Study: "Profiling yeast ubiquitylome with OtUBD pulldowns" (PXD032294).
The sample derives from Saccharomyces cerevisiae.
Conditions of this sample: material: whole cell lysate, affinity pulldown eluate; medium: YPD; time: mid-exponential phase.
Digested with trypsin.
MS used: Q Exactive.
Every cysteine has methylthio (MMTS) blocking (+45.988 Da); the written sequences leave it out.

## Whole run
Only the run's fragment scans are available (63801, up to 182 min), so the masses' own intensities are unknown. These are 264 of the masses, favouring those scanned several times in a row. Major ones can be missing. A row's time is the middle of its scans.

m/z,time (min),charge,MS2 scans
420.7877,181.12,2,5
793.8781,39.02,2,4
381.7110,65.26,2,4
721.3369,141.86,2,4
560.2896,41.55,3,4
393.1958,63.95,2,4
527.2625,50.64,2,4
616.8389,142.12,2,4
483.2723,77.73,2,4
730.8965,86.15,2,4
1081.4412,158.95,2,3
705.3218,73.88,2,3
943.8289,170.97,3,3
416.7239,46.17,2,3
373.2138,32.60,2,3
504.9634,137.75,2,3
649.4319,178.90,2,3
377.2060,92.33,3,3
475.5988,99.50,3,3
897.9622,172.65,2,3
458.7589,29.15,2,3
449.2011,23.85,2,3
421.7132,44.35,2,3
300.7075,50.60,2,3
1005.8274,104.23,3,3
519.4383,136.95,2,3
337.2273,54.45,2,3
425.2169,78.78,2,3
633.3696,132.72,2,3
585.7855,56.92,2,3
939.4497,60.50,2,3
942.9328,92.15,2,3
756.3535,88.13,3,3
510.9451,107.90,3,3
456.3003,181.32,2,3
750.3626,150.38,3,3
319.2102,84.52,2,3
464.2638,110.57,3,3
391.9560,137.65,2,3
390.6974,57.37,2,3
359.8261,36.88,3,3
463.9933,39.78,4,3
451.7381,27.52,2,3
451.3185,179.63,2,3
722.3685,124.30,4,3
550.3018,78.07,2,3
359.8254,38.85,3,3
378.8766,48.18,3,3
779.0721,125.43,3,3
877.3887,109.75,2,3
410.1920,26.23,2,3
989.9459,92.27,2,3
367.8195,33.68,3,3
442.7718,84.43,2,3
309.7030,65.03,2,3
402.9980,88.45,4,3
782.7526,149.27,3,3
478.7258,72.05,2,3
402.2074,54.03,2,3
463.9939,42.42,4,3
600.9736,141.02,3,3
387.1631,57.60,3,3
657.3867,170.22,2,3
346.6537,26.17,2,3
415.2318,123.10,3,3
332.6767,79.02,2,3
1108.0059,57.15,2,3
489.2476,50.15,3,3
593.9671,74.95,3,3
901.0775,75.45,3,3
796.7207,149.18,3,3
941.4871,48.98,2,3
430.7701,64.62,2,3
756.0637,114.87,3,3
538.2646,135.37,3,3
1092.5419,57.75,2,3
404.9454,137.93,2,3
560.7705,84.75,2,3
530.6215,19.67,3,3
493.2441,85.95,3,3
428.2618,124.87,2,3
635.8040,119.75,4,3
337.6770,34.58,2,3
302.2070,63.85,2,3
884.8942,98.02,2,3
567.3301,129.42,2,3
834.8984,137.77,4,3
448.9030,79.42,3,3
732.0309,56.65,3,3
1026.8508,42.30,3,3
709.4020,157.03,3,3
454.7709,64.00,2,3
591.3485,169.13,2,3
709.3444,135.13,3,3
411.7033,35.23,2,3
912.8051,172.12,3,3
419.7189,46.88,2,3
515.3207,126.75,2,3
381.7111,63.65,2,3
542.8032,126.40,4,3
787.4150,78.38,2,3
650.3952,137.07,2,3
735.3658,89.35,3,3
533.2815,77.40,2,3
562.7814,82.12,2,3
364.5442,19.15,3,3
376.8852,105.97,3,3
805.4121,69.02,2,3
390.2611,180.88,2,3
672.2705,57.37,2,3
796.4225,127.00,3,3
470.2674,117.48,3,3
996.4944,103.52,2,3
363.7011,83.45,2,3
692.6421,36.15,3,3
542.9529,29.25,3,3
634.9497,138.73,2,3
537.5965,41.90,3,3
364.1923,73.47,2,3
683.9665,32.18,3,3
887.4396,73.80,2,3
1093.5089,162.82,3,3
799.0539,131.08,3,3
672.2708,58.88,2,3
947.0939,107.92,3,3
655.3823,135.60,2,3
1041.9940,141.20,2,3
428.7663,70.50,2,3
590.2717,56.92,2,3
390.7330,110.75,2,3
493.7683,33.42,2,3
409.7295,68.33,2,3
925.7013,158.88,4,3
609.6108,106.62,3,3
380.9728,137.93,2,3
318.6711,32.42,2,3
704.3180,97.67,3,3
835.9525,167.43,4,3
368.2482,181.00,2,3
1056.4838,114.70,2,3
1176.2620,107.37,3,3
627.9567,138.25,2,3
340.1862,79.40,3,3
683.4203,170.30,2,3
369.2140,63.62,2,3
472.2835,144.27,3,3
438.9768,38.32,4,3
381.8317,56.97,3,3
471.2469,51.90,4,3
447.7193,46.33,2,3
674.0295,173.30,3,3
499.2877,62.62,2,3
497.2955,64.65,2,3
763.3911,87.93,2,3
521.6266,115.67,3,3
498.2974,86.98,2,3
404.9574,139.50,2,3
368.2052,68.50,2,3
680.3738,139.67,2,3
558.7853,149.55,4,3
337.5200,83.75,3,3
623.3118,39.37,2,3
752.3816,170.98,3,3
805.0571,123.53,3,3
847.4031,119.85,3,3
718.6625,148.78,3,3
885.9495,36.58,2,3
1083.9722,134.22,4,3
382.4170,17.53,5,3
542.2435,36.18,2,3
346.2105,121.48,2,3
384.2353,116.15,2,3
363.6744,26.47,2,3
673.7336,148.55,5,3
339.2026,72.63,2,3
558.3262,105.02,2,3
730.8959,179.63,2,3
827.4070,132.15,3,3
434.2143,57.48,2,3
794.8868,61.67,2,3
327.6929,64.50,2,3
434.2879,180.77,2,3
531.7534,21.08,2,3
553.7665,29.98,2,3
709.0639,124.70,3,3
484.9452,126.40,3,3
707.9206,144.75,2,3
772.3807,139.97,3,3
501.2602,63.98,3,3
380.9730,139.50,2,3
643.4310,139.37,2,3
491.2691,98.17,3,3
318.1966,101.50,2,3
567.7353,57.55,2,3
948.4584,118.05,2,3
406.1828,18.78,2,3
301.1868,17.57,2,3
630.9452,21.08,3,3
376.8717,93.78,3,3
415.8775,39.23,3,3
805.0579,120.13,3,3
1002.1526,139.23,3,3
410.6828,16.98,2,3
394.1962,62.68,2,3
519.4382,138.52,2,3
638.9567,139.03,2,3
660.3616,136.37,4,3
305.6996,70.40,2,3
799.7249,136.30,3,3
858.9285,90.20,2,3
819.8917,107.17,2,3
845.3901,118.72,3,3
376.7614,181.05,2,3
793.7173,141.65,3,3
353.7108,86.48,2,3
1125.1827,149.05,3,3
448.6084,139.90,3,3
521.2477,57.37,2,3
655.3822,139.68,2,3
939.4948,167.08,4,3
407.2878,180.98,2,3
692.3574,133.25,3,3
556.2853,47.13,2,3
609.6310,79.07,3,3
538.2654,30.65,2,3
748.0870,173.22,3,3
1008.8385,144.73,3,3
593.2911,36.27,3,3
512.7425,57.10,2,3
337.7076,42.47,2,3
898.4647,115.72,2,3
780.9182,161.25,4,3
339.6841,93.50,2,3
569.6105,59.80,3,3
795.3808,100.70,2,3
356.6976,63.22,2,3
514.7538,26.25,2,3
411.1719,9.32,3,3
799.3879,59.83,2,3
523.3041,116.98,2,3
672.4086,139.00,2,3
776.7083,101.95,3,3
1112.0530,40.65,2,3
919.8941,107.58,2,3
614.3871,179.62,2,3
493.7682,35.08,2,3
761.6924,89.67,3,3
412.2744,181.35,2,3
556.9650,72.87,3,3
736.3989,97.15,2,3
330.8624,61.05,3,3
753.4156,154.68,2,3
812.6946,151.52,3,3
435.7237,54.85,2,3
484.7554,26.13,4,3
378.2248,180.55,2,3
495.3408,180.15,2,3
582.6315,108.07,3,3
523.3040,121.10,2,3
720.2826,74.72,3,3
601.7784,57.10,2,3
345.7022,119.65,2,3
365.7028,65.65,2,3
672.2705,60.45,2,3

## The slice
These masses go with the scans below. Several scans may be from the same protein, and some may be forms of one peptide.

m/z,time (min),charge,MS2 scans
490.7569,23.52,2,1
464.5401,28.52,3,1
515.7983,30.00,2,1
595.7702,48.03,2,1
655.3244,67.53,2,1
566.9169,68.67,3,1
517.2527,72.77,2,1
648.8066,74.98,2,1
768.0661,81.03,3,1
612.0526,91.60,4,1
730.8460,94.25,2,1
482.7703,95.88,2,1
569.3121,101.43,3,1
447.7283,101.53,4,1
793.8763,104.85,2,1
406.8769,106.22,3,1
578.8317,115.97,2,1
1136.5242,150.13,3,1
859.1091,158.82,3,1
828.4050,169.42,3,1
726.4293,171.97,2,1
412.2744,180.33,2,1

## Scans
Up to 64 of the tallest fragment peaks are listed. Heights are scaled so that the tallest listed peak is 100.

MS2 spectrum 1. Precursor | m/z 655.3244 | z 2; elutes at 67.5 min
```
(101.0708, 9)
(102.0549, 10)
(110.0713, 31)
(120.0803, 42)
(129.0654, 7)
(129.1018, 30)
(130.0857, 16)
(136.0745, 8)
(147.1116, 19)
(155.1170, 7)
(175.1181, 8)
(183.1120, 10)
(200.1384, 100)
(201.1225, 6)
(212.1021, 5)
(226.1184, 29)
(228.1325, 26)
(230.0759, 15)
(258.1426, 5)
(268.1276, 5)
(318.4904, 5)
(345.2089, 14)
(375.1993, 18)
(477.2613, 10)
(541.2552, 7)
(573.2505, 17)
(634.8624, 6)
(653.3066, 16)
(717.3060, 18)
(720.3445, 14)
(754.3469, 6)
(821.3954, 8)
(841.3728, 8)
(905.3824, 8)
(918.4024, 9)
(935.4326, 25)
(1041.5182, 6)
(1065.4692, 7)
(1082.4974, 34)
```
Candidate sequences:
1) NLFNTNETTQK	firm, 99%
From: Mitochondrial 2-oxodicarboxylate carrier 2 (ODC2, Q99297)
Annotated peaks: immonium Q = 101.0708; immonium E = 102.0549; immonium F = 120.0803; y1-H2O = 129.1018; y1-NH3 = 130.0857; y1 = 147.1116; a2 = 200.1384; b2 = 228.1325; y2-NH3 = 258.1426; b3 = 375.1993; y4 = 477.2613; y6 = 720.3445; y7 = 821.3954; y8-NH3 = 918.4024; y8 = 935.4326; y9-NH3 = 1065.4692; y9 = 1082.4974

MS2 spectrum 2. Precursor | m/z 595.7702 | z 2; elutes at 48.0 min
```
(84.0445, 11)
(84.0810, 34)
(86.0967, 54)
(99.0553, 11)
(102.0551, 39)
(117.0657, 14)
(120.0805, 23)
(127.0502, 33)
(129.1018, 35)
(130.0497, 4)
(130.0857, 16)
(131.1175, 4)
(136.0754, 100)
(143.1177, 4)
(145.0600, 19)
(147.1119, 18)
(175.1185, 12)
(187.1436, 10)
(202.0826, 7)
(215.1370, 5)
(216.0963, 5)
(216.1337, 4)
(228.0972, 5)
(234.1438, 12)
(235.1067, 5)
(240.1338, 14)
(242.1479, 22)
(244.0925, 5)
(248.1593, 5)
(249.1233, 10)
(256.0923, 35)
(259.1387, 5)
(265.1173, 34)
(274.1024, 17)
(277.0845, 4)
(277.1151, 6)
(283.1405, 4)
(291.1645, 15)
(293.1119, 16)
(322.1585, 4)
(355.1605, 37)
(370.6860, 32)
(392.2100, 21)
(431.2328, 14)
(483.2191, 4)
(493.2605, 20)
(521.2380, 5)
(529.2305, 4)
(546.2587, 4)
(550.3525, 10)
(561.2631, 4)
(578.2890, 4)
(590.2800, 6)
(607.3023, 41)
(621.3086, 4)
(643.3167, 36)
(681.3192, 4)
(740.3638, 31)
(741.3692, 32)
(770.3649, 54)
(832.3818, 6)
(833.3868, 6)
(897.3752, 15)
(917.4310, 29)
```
Candidate sequences:
1) GSEFYNTTGSK	firm, 99%
From: Protein YIP5 (YIP5, P53108)
Annotated peaks: immonium E-H2O = 84.0445; immonium K-NH3 = 84.0810; immonium E = 102.0551; a2 = 117.0657; immonium F = 120.0805; b2-H2O = 127.0502; y1-H2O = 129.1018; y1-NH3 = 130.0857; immonium Y = 136.0754; b2 = 145.0600; y1 = 147.1119; internal NT = 216.0963; y2-H2O = 216.1337; y2 = 234.1438; internal EF-CO = 249.1233; b3-H2O = 256.0923; b3 = 274.1024; internal EF = 277.1151; y3 = 291.1645; y4 = 392.2100; y5 = 493.2605; y6-NH3 = 590.2800; y6 = 607.3023; y7 = 770.3649; y8 = 917.4310

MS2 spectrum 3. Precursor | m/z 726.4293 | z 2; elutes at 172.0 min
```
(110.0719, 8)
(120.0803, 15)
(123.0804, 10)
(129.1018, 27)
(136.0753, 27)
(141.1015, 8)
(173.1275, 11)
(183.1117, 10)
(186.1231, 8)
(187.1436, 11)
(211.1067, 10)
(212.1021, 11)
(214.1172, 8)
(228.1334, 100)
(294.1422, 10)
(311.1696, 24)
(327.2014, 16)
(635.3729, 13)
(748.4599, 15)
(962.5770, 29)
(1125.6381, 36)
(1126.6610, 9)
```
Candidate sequences:
1) INVYTLIFEIVK	good, 90%
From: Nucleoporin NUP157 (NUP157, P40064)
Annotated peaks: immonium F = 120.0803; y1-H2O = 129.1018; immonium Y = 136.0753; internal NV-CO = 186.1231; b2-NH3 = 211.1067; internal NV = 214.1172; b2 = 228.1334; b3 = 327.2014; y5 = 635.3729; y6 = 748.4599; y8 = 962.5770; y9 = 1125.6381

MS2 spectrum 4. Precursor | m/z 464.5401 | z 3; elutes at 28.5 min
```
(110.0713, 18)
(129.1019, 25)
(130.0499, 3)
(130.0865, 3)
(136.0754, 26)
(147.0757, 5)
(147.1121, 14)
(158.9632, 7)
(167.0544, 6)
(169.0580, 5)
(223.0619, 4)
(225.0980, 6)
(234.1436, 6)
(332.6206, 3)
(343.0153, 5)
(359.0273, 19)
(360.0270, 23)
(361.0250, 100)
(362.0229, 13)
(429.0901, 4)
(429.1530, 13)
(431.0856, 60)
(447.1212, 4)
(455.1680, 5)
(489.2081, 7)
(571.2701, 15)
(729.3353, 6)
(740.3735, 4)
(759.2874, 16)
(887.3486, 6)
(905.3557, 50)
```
Candidate sequences:
1) HSTYSSSASSYSK	firm, 99%
From: Serine/threonine-protein kinase KIN4 (KIN4, Q01919)
Annotated peaks: immonium H = 110.0713; y1-H2O = 129.1019; y1-NH3 = 130.0865; immonium Y = 136.0754; y1 = 147.1121; b2 = 225.0980; y2 = 234.1436; b4 = 489.2081; y5 = 571.2701; y7 = 729.3353

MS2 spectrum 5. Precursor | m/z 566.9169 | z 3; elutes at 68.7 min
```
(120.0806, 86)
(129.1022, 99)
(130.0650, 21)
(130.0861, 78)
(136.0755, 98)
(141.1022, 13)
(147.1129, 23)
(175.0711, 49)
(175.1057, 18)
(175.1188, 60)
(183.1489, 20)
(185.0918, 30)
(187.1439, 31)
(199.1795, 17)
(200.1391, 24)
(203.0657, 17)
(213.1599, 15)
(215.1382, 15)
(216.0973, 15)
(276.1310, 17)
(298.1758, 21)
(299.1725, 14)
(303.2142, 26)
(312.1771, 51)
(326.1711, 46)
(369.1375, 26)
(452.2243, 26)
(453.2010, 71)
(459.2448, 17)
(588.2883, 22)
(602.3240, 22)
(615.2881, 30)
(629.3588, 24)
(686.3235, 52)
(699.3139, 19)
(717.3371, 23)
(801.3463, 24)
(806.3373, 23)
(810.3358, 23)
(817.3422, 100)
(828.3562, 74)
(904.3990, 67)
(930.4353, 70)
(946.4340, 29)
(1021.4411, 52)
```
Candidate sequences:
1) DSSQTSFTQEEFHR	firm, 99%
From: Serine/threonine-protein kinase KIN4 (KIN4, Q01919)
Annotated peaks: immonium F = 120.0806; a2 = 175.0711; y1 = 175.1188; b2 = 203.0657; y2 = 312.1771; y3 = 459.2448; y4 = 588.2883; y5-H2O = 699.3139; y5 = 717.3371; y6-NH3 = 828.3562; y7 = 946.4340

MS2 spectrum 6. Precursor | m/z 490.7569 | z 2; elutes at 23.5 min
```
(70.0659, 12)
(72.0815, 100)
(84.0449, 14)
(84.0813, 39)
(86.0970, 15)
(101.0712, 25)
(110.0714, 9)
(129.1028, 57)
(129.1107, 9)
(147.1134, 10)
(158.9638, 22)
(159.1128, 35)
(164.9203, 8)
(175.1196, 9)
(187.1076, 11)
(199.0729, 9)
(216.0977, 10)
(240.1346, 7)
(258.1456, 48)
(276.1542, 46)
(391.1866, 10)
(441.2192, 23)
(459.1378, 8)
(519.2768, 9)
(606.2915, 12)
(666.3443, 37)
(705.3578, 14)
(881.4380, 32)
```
Candidate sequences:
1) VSQFKDEK	firm, 99%
From: Nucleoporin NUP157 (NUP157, P40064)
Annotated peaks: immonium V = 72.0815; immonium E-H2O = 84.0449; immonium K-NH3 = 84.0813; immonium Q = 101.0712; y1-H2O = 129.1028; y1 = 147.1134; a2 = 159.1128; b2 = 187.1076; internal SQ = 216.0977; y2-H2O = 258.1456; y2 = 276.1542; y3 = 391.1866; y7^2 = 441.2192; y4 = 519.2768; y5 = 666.3443; b6 = 705.3578; y7 = 881.4380

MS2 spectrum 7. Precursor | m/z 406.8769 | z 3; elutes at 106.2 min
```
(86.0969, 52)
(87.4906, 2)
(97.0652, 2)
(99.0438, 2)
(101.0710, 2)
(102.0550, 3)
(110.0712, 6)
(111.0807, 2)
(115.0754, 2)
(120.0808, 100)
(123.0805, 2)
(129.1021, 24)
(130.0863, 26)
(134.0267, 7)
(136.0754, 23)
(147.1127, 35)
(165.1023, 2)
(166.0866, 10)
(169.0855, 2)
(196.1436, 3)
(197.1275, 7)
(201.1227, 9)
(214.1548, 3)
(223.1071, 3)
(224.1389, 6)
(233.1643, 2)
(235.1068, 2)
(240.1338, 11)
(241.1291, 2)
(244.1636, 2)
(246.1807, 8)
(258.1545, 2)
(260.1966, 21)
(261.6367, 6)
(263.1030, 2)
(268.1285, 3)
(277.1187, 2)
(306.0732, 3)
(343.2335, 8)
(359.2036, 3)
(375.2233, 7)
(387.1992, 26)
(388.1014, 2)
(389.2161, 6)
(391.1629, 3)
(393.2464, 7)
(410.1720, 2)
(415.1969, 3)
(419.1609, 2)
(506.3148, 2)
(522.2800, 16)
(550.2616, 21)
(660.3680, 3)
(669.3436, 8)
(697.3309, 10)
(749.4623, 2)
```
Candidate sequences:
1) TREYFFDLK	firm, 99%
From: Nucleoporin NUP157 (NUP157, P40064)
Annotated peaks: immonium L/I = 86.0969; immonium E = 102.0550; immonium F = 120.0808; y1-H2O = 129.1021; y1-NH3 = 130.0863; immonium Y = 136.0754; y1 = 147.1127; internal FD-CO = 235.1068; b2-NH3 = 241.1291; b2 = 258.1545; y2 = 260.1966; internal FD = 263.1030; a3 = 359.2036; y3 = 375.2233; b3 = 387.1992; internal FFD = 410.1720; b4 = 550.2616; b5 = 697.3309

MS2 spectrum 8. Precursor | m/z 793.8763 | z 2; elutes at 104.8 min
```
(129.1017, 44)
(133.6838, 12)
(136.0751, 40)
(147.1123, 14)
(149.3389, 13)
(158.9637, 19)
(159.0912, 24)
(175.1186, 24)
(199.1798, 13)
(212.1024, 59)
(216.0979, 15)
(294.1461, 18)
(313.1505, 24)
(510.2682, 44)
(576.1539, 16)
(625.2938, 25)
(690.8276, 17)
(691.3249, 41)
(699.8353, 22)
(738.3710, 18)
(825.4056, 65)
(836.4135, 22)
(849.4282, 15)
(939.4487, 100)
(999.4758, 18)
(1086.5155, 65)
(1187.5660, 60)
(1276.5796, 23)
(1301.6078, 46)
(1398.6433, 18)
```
Candidate sequences:
1) STPNTFNSLDFSTR	firm, 99%
From: Mitochondrial distribution and morphology protein 10 (MDM10, P18409)
Annotated peaks: y1 = 175.1186; internal PN = 212.1024; internal NT = 216.0979; internal TPN = 313.1505; y4 = 510.2682; y5 = 625.2938; y12-H2O^2 = 690.8276; y12-NH3^2 = 691.3249; y12^2 = 699.8353; y6 = 738.3710; y7 = 825.4056; y8 = 939.4487; y9 = 1086.5155; y10 = 1187.5660; y11 = 1301.6078; y12 = 1398.6433

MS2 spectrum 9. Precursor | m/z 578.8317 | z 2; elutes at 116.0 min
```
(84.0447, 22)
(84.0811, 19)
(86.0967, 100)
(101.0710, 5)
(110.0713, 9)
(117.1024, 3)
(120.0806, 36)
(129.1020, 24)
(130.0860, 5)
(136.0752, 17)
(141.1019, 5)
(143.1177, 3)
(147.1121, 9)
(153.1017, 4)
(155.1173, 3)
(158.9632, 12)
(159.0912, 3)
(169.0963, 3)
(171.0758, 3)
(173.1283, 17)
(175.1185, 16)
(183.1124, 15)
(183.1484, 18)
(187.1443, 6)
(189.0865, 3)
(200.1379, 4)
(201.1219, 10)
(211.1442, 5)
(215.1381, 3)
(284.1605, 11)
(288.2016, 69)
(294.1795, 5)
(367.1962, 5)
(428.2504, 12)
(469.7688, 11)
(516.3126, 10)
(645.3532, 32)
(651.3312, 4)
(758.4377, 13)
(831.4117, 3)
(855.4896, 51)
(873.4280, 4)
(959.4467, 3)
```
Candidate sequences:
1) LSTPIEIDIR	firm, 99%
From: Ubiquitin ligase-binding protein BUL2 (BUL2, Q03758)
Annotated peaks: immonium E-H2O = 84.0447; immonium L/I = 86.0967; internal ST-H2O = 171.0758; a2 = 173.1283; y1 = 175.1185; b2-H2O = 183.1124; internal PI-CO = 183.1484; internal ST = 189.0865; b2 = 201.1219; internal PI = 211.1442; b3-H2O = 284.1605; y2 = 288.2016; y7^2 = 428.2504; y8-H2O^2 = 469.7688; y4 = 516.3126; y5 = 645.3532; y6 = 758.4377; y7 = 855.4896

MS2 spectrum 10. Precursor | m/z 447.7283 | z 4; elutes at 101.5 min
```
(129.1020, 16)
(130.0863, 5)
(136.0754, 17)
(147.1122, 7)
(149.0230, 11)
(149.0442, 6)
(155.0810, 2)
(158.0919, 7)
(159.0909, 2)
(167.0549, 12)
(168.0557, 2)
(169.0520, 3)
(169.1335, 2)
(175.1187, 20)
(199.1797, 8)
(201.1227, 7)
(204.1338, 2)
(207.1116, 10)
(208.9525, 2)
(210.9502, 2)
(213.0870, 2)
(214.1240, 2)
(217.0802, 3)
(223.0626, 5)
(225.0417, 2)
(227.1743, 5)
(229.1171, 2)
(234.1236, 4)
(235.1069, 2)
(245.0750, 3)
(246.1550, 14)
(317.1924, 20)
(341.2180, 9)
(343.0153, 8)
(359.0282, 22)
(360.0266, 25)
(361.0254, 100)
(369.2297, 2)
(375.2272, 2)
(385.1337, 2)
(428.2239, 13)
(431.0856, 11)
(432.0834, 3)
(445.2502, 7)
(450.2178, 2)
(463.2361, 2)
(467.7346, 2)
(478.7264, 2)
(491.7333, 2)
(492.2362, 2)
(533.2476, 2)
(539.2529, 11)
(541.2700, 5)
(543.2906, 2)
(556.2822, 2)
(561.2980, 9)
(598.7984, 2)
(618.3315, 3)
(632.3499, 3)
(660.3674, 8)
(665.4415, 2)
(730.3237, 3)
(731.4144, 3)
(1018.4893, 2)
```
Candidate sequences:
1) DEKEFLHTITEQAAR	good, 90%
From: Nucleoporin NIC96 (NIC96, P34077)
Annotated peaks: y1-NH3 = 158.0919; y1 = 175.1187; a2 = 217.0802; b2 = 245.0750; y2 = 246.1550; y3 = 317.1924; y4-NH3 = 428.2239; y4 = 445.2502; b7^2 = 450.2178; b8-H2O^2 = 491.7333; b8-H2O^2 isotope = 492.2362; y5-H2O = 556.2822; b10-H2O^2 = 598.7984

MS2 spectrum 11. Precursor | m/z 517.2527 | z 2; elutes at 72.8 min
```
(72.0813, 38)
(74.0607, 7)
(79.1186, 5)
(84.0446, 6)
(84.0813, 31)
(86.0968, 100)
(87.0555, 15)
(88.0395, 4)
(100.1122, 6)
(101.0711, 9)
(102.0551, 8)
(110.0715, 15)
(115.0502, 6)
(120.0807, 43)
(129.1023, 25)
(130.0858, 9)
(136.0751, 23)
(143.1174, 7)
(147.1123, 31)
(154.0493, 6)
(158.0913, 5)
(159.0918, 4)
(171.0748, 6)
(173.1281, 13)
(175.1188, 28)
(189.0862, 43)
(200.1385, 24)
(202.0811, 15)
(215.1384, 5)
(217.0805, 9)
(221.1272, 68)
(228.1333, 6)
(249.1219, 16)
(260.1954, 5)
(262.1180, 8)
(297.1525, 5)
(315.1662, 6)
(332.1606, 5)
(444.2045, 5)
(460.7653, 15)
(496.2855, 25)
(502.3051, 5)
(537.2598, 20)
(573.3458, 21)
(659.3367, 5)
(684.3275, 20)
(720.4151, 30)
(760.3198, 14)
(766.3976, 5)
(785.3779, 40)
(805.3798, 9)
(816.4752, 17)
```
Candidate sequences:
1) TFTFSTSSR	fair, 75%
2) anything else	speculative, 25%
From: Ubiquitin ligase-binding protein BUL2 (BUL2, Q03758), if the peptide is right
Annotated peaks: a1 = 74.0607; immonium F = 120.0807; y1-NH3 = 158.0913; y1 = 175.1188; a2 = 221.1272; b2 = 249.1219; b3-H2O = 332.1606; y5 = 537.2598; y6 = 684.3275; y7 = 785.3779

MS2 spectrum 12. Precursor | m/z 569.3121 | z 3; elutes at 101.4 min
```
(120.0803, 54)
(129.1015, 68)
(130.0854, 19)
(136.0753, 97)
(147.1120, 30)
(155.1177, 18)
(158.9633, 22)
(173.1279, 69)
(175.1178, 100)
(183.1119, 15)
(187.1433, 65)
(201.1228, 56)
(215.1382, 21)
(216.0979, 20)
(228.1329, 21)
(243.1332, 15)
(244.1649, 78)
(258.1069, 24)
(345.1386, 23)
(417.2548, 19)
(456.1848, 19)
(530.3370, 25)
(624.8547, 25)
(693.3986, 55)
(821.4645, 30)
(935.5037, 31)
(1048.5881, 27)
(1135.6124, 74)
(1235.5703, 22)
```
Candidate sequences:
1) LSQEISLNQYLNKR	firm, 99%
From: Myosin-1 (MYO1, P08964)
Annotated peaks: immonium Y = 136.0753; a2 = 173.1279; y1 = 175.1178; b2-H2O = 183.1119; b2 = 201.1228; internal EI-CO = 215.1382; internal SQ = 216.0979; internal LN = 228.1329; internal EI = 243.1332; internal QE = 258.1069; internal SQE = 345.1386; y3 = 417.2548; y4 = 530.3370; y10^2 = 624.8547; y5 = 693.3986; y6 = 821.4645; y7 = 935.5037; y8 = 1048.5881; y9 = 1135.6124

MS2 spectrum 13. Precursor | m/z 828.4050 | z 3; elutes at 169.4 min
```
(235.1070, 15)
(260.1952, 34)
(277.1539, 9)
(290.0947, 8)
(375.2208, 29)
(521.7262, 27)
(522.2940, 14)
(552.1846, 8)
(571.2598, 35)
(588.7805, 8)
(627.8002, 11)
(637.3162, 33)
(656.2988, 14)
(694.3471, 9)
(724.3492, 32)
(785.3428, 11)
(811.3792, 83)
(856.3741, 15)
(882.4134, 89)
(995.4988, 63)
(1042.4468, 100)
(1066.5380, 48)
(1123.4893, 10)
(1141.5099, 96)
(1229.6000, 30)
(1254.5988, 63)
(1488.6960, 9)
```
Candidate sequences:
1) EEHFLEAADVLYALASSDFDLK	firm, 99%
From: Nucleoporin NUP157 (NUP157, P40064)
Annotated peaks: internal YA = 235.1070; y2 = 260.1952; internal LY = 277.1539; internal SSD = 290.0947; y3 = 375.2208; b9^2 = 521.7262; y4 = 522.2940; b10^2 = 571.2598; b11^2 = 627.8002; y5 = 637.3162; b5 = 656.2988; y6 = 724.3492; b6 = 785.3428; y7 = 811.3792; b7 = 856.3741; y8 = 882.4134; y9 = 995.4988; b9 = 1042.4468; y10 = 1066.5380; b10-H2O = 1123.4893; b10 = 1141.5099; y11 = 1229.6000; b11 = 1254.5988; b13 = 1488.6960

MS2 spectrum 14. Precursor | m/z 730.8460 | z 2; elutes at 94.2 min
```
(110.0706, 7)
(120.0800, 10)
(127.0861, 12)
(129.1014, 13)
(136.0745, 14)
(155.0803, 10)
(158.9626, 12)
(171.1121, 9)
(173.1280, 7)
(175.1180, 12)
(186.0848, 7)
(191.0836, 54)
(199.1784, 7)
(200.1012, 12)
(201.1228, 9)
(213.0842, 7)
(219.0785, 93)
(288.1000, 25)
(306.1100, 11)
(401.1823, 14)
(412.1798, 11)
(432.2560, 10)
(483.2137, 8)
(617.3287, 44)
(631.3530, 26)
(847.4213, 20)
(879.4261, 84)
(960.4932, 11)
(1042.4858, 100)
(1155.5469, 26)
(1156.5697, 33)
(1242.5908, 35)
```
Candidate sequences:
1) M[Oxidation]ASIYFDNAGISR	firm, 99%
From: Nucleoporin NIC96 (NIC96, P34077)
Annotated peaks: immonium F = 120.0800; immonium Y = 136.0745; b2-CH4SO = 155.0803; internal GI = 171.1121; internal SI-CO = 173.1280; y1 = 175.1180; internal NA = 186.0848; a2 = 191.0836; internal SI = 201.1228; b2 = 219.0785; b3-H2O = 288.1000; b3 = 306.1100; b4-H2O = 401.1823; y4 = 432.2560; y6 = 617.3287; y8 = 879.4261; y9 = 1042.4858; y11 = 1242.5908

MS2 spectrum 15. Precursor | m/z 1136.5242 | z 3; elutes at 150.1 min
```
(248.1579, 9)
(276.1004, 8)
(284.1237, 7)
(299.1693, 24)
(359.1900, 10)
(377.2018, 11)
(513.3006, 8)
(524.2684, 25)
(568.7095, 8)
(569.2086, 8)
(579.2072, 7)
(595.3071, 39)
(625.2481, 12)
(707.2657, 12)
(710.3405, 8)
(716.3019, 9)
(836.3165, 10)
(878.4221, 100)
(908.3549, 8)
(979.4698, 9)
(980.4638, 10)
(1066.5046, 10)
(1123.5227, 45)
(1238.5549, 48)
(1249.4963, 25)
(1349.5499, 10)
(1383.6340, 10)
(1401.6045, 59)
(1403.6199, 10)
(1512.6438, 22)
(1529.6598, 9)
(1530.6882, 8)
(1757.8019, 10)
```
Candidate sequences: not identified

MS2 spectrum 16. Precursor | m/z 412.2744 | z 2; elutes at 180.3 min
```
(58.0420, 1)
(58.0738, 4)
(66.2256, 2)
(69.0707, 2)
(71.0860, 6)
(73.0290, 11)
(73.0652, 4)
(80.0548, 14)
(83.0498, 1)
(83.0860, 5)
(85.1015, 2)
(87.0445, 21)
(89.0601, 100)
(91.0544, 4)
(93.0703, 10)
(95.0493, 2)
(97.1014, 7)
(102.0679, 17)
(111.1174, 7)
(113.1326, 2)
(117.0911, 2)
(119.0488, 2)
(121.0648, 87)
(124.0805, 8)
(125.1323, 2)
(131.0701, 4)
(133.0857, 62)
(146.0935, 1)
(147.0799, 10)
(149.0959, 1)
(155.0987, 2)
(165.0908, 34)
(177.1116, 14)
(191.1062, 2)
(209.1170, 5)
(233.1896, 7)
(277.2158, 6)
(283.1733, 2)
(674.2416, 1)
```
Candidate sequences: unknown

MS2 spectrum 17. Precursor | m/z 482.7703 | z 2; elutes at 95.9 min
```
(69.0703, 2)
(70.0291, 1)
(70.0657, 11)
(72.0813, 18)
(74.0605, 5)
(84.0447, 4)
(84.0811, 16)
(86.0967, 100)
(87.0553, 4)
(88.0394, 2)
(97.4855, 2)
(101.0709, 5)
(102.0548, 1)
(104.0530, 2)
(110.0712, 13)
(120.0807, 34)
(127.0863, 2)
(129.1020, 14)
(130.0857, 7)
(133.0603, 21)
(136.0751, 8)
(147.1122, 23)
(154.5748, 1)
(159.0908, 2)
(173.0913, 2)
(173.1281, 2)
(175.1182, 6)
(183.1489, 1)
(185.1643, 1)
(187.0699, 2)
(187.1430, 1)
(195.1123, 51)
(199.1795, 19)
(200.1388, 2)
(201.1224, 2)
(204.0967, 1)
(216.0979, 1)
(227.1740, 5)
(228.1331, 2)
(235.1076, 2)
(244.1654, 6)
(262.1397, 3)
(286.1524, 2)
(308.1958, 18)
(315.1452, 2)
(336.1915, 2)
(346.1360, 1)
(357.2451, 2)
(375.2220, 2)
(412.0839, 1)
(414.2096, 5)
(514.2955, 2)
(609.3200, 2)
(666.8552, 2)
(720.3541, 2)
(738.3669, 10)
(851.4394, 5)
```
Candidate sequences:
1) ILESFIDK	firm, 99%
From: Nucleoporin NUP157 (NUP157, P40064)
Annotated peaks: immonium E-H2O = 84.0447; immonium K-NH3 = 84.0811; immonium L/I = 86.0967; immonium D = 88.0394; immonium E = 102.0548; immonium F = 120.0807; y1-H2O = 129.1020; y1-NH3 = 130.0857; y1 = 147.1122; a2 = 199.1795; b2 = 227.1740; internal SF = 235.1076; y2 = 262.1397; y3 = 375.2220; y5 = 609.3200; y6-H2O = 720.3541; y6 = 738.3669; y7 = 851.4394

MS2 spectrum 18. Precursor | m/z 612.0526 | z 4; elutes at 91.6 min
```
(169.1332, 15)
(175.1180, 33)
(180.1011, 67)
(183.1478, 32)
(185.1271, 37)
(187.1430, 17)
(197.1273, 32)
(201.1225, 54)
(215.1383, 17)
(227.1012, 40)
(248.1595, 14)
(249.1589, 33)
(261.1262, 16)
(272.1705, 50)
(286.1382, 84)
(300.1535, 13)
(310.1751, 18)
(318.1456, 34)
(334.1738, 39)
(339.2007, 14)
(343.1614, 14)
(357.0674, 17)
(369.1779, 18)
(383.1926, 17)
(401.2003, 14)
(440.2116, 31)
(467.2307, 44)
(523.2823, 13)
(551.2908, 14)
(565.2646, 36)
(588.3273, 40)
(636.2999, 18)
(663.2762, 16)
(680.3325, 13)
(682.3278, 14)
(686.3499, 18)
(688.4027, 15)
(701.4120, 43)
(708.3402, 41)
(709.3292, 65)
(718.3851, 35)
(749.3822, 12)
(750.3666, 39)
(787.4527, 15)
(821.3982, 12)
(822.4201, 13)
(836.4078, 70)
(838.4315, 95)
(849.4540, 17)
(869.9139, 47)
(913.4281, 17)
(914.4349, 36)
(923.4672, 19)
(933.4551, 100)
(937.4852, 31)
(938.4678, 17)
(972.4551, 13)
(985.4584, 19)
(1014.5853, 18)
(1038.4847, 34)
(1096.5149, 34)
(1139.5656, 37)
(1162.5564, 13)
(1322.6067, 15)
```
Candidate sequences:
1) LM[Oxidation]GLYLPDGGHLSHGYATENRK	good, 90%
From: Serine hydroxymethyltransferase, cytosolic (SHM2, P37291)
Annotated peaks: b2-CH4SO = 197.1273; b2 = 261.1262; b3 = 318.1456; y6 = 718.3851; y16^2 = 869.9139; y8 = 938.4678; y10 = 1162.5564

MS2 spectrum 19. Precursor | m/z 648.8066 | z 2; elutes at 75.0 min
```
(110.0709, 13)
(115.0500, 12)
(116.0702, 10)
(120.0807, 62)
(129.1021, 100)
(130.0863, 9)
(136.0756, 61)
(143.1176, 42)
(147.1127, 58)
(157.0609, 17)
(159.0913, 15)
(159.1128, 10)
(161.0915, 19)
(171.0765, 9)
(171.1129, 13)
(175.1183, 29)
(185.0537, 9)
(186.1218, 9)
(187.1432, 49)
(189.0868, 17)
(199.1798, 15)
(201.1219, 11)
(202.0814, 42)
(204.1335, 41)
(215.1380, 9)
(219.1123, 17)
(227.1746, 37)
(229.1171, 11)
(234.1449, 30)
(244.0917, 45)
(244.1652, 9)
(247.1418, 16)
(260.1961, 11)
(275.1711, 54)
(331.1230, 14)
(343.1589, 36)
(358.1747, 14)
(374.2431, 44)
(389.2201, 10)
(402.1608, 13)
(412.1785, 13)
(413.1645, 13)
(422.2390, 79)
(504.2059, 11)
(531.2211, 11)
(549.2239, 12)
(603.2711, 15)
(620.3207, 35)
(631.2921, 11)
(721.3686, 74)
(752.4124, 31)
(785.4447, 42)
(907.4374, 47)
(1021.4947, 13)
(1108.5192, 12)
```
Candidate sequences:
1) TSSNWTSDLASK	firm, 99%
From: High glucose sensor RGT2 (RGT2, Q12300)
Annotated peaks: y1-H2O = 129.1021; y1-NH3 = 130.0863; y1 = 147.1127; immonium W = 159.0913; a2 = 161.0915; b2-H2O = 171.0765; b2 = 189.0868; y2 = 234.1449; y6 = 620.3207; y7 = 721.3686; y8 = 907.4374; y9 = 1021.4947; y10 = 1108.5192

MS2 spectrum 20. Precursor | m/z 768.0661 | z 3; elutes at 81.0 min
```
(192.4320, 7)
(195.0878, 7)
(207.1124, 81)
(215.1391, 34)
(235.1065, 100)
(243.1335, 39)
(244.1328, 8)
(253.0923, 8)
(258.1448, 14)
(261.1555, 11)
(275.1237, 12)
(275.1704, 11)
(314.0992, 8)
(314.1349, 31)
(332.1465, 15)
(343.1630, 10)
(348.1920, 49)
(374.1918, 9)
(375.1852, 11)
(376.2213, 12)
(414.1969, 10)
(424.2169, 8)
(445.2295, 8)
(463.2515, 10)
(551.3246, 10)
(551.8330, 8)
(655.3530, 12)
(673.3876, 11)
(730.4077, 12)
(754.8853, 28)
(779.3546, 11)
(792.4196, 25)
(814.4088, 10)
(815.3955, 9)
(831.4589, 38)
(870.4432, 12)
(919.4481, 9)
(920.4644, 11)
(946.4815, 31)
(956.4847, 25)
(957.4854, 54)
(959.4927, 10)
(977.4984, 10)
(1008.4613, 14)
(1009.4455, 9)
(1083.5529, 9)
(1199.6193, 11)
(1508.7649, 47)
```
Candidate sequences:
1) SFIIGHHPLNTHDTGPLSTQK via the M+2 peak	firm, 99%
From: Nucleoporin NUP157 (NUP157, P40064)
Annotated peaks: internal GH = 195.0878; a2 = 207.1124; b2 = 235.1065; internal HD = 253.0923; y2-NH3 = 258.1448; internal HH = 275.1237; y2 = 275.1704; internal GHH = 332.1465; b3 = 348.1920; y3 = 376.2213; b8^2 = 445.2295; y4 = 463.2515; b6 = 655.3530; y6 = 673.3876; y7 = 730.4077; y14^2 = 754.8853; b7 = 792.4196; b15^2 = 814.4088; y8 = 831.4589; y17^2 = 920.4644; y9 = 946.4815; y10 = 1083.5529; b11-H2O = 1199.6193; y14 = 1508.7649

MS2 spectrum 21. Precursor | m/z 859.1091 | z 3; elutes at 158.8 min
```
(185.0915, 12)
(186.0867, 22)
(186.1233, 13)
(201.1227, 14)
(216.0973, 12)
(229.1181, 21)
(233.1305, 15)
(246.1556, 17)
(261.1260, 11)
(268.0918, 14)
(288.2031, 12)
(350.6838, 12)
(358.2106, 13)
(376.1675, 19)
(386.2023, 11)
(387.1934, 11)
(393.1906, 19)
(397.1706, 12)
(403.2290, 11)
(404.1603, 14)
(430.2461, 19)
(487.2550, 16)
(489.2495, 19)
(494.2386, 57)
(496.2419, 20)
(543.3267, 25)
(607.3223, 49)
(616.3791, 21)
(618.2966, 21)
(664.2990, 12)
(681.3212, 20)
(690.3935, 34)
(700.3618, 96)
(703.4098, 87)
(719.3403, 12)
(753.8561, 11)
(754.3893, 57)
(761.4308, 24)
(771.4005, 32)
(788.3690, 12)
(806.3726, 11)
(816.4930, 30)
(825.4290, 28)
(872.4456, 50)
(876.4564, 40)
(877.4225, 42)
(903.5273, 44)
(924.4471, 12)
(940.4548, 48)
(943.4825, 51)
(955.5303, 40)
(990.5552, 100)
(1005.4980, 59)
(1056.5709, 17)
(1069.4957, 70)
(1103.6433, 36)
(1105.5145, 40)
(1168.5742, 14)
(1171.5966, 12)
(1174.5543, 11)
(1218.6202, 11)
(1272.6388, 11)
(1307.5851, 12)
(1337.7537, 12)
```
Candidate sequences:
1) NAPSPDVGSVGQESFLSSISNTLIR	good, 90%
From: Nucleoporin NUP157 (NUP157, P40064)
Annotated peaks: b2 = 186.0867; y2 = 288.2031; internal PSPD = 397.1706; internal PSPDV = 496.2419; y5 = 616.3791; b7-NH3 = 664.2990; b7 = 681.3212; y6 = 703.4098; y7 = 816.4930; y8 = 903.5273; b10 = 924.4471; y9 = 990.5552; y10 = 1103.6433; b14-H2O = 1307.5851; y12 = 1337.7537

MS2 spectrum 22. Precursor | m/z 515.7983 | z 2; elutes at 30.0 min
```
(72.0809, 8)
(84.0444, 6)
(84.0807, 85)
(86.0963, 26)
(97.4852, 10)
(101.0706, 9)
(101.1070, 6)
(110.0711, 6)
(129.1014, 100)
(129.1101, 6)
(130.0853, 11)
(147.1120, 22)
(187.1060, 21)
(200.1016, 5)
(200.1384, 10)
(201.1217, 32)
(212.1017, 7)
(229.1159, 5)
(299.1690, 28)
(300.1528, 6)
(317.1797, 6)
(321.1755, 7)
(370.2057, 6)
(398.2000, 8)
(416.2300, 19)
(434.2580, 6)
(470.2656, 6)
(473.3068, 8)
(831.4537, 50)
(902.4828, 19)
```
Candidate sequences:
1) KAPNSVISSK	firm, 99%
From: High glucose sensor RGT2 (RGT2, Q12300)
Annotated peaks: immonium V = 72.0809; immonium K-NH3 = 84.0807; immonium L/I = 86.0963; a1 = 101.1070; y1-H2O = 129.1014; y1-NH3 = 130.0853; y1 = 147.1120; b2 = 200.1384; b6^2 = 299.1690; y3 = 321.1755; internal PNSV = 398.2000; y8^2 = 416.2300; y4 = 434.2580; y8 = 831.4537; y9 = 902.4828

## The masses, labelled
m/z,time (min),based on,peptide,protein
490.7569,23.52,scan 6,VSQFKDEK,NUP157
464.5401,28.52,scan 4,HSTYSSSASSYSK,KIN4
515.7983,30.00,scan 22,KAPNSVISSK,RGT2
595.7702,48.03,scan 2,GSEFYNTTGSK,YIP5
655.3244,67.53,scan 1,NLFNTNETTQK,ODC2
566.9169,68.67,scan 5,DSSQTSFTQEEFHR,KIN4
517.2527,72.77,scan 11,TFTFSTSSR (uncertain),"BUL2, if the peptide is right"
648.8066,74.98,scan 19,TSSNWTSDLASK,RGT2
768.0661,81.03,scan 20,SFIIGHHPLNTHDTGPLSTQK via the M+2 peak,NUP157
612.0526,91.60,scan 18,LM[Oxidation]GLYLPDGGHLSHGYATENRK,SHM2
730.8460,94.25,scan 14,M[Oxidation]ASIYFDNAGISR,NIC96
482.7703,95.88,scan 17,ILESFIDK,NUP157
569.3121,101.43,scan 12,LSQEISLNQYLNKR,MYO1
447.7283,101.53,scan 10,DEKEFLHTITEQAAR,NIC96
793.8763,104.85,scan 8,STPNTFNSLDFSTR,MDM10
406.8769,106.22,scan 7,TREYFFDLK,NUP157
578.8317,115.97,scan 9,LSTPIEIDIR,BUL2
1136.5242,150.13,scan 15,unknown,-
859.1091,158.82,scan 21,NAPSPDVGSVGQESFLSSISNTLIR,NUP157
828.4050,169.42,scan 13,EEHFLEAADVLYALASSDFDLK,NUP157
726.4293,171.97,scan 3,INVYTLIFEIVK,NUP157
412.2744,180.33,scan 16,unknown,-

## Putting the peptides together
- Scans 3, 6, 7, 13, 17, 20 and 21: 7 peptides of Nucleoporin NUP157 (NUP157, P40064). These scans cover residues 467-487, 840-848, 1002-1013, 1105-1126, 1225-1232, 1247-1271 and 1292-1299 of its 1391 residues.
- Scans 4 and 5: 2 peptides of Serine/threonine-protein kinase KIN4 (KIN4, Q01919). These scans cover residues 347-359 and 480-493 of its 800 residues.
- Scans 10 and 14: 2 peptides of Nucleoporin NIC96 (NIC96, P34077). These scans cover residues 615-629 and 692-704 of its 839 residues.
- Scans 19 and 22: 2 peptides of High glucose sensor RGT2 (RGT2, Q12300). These scans cover residues 561-570 and 744-755 of its 763 residues.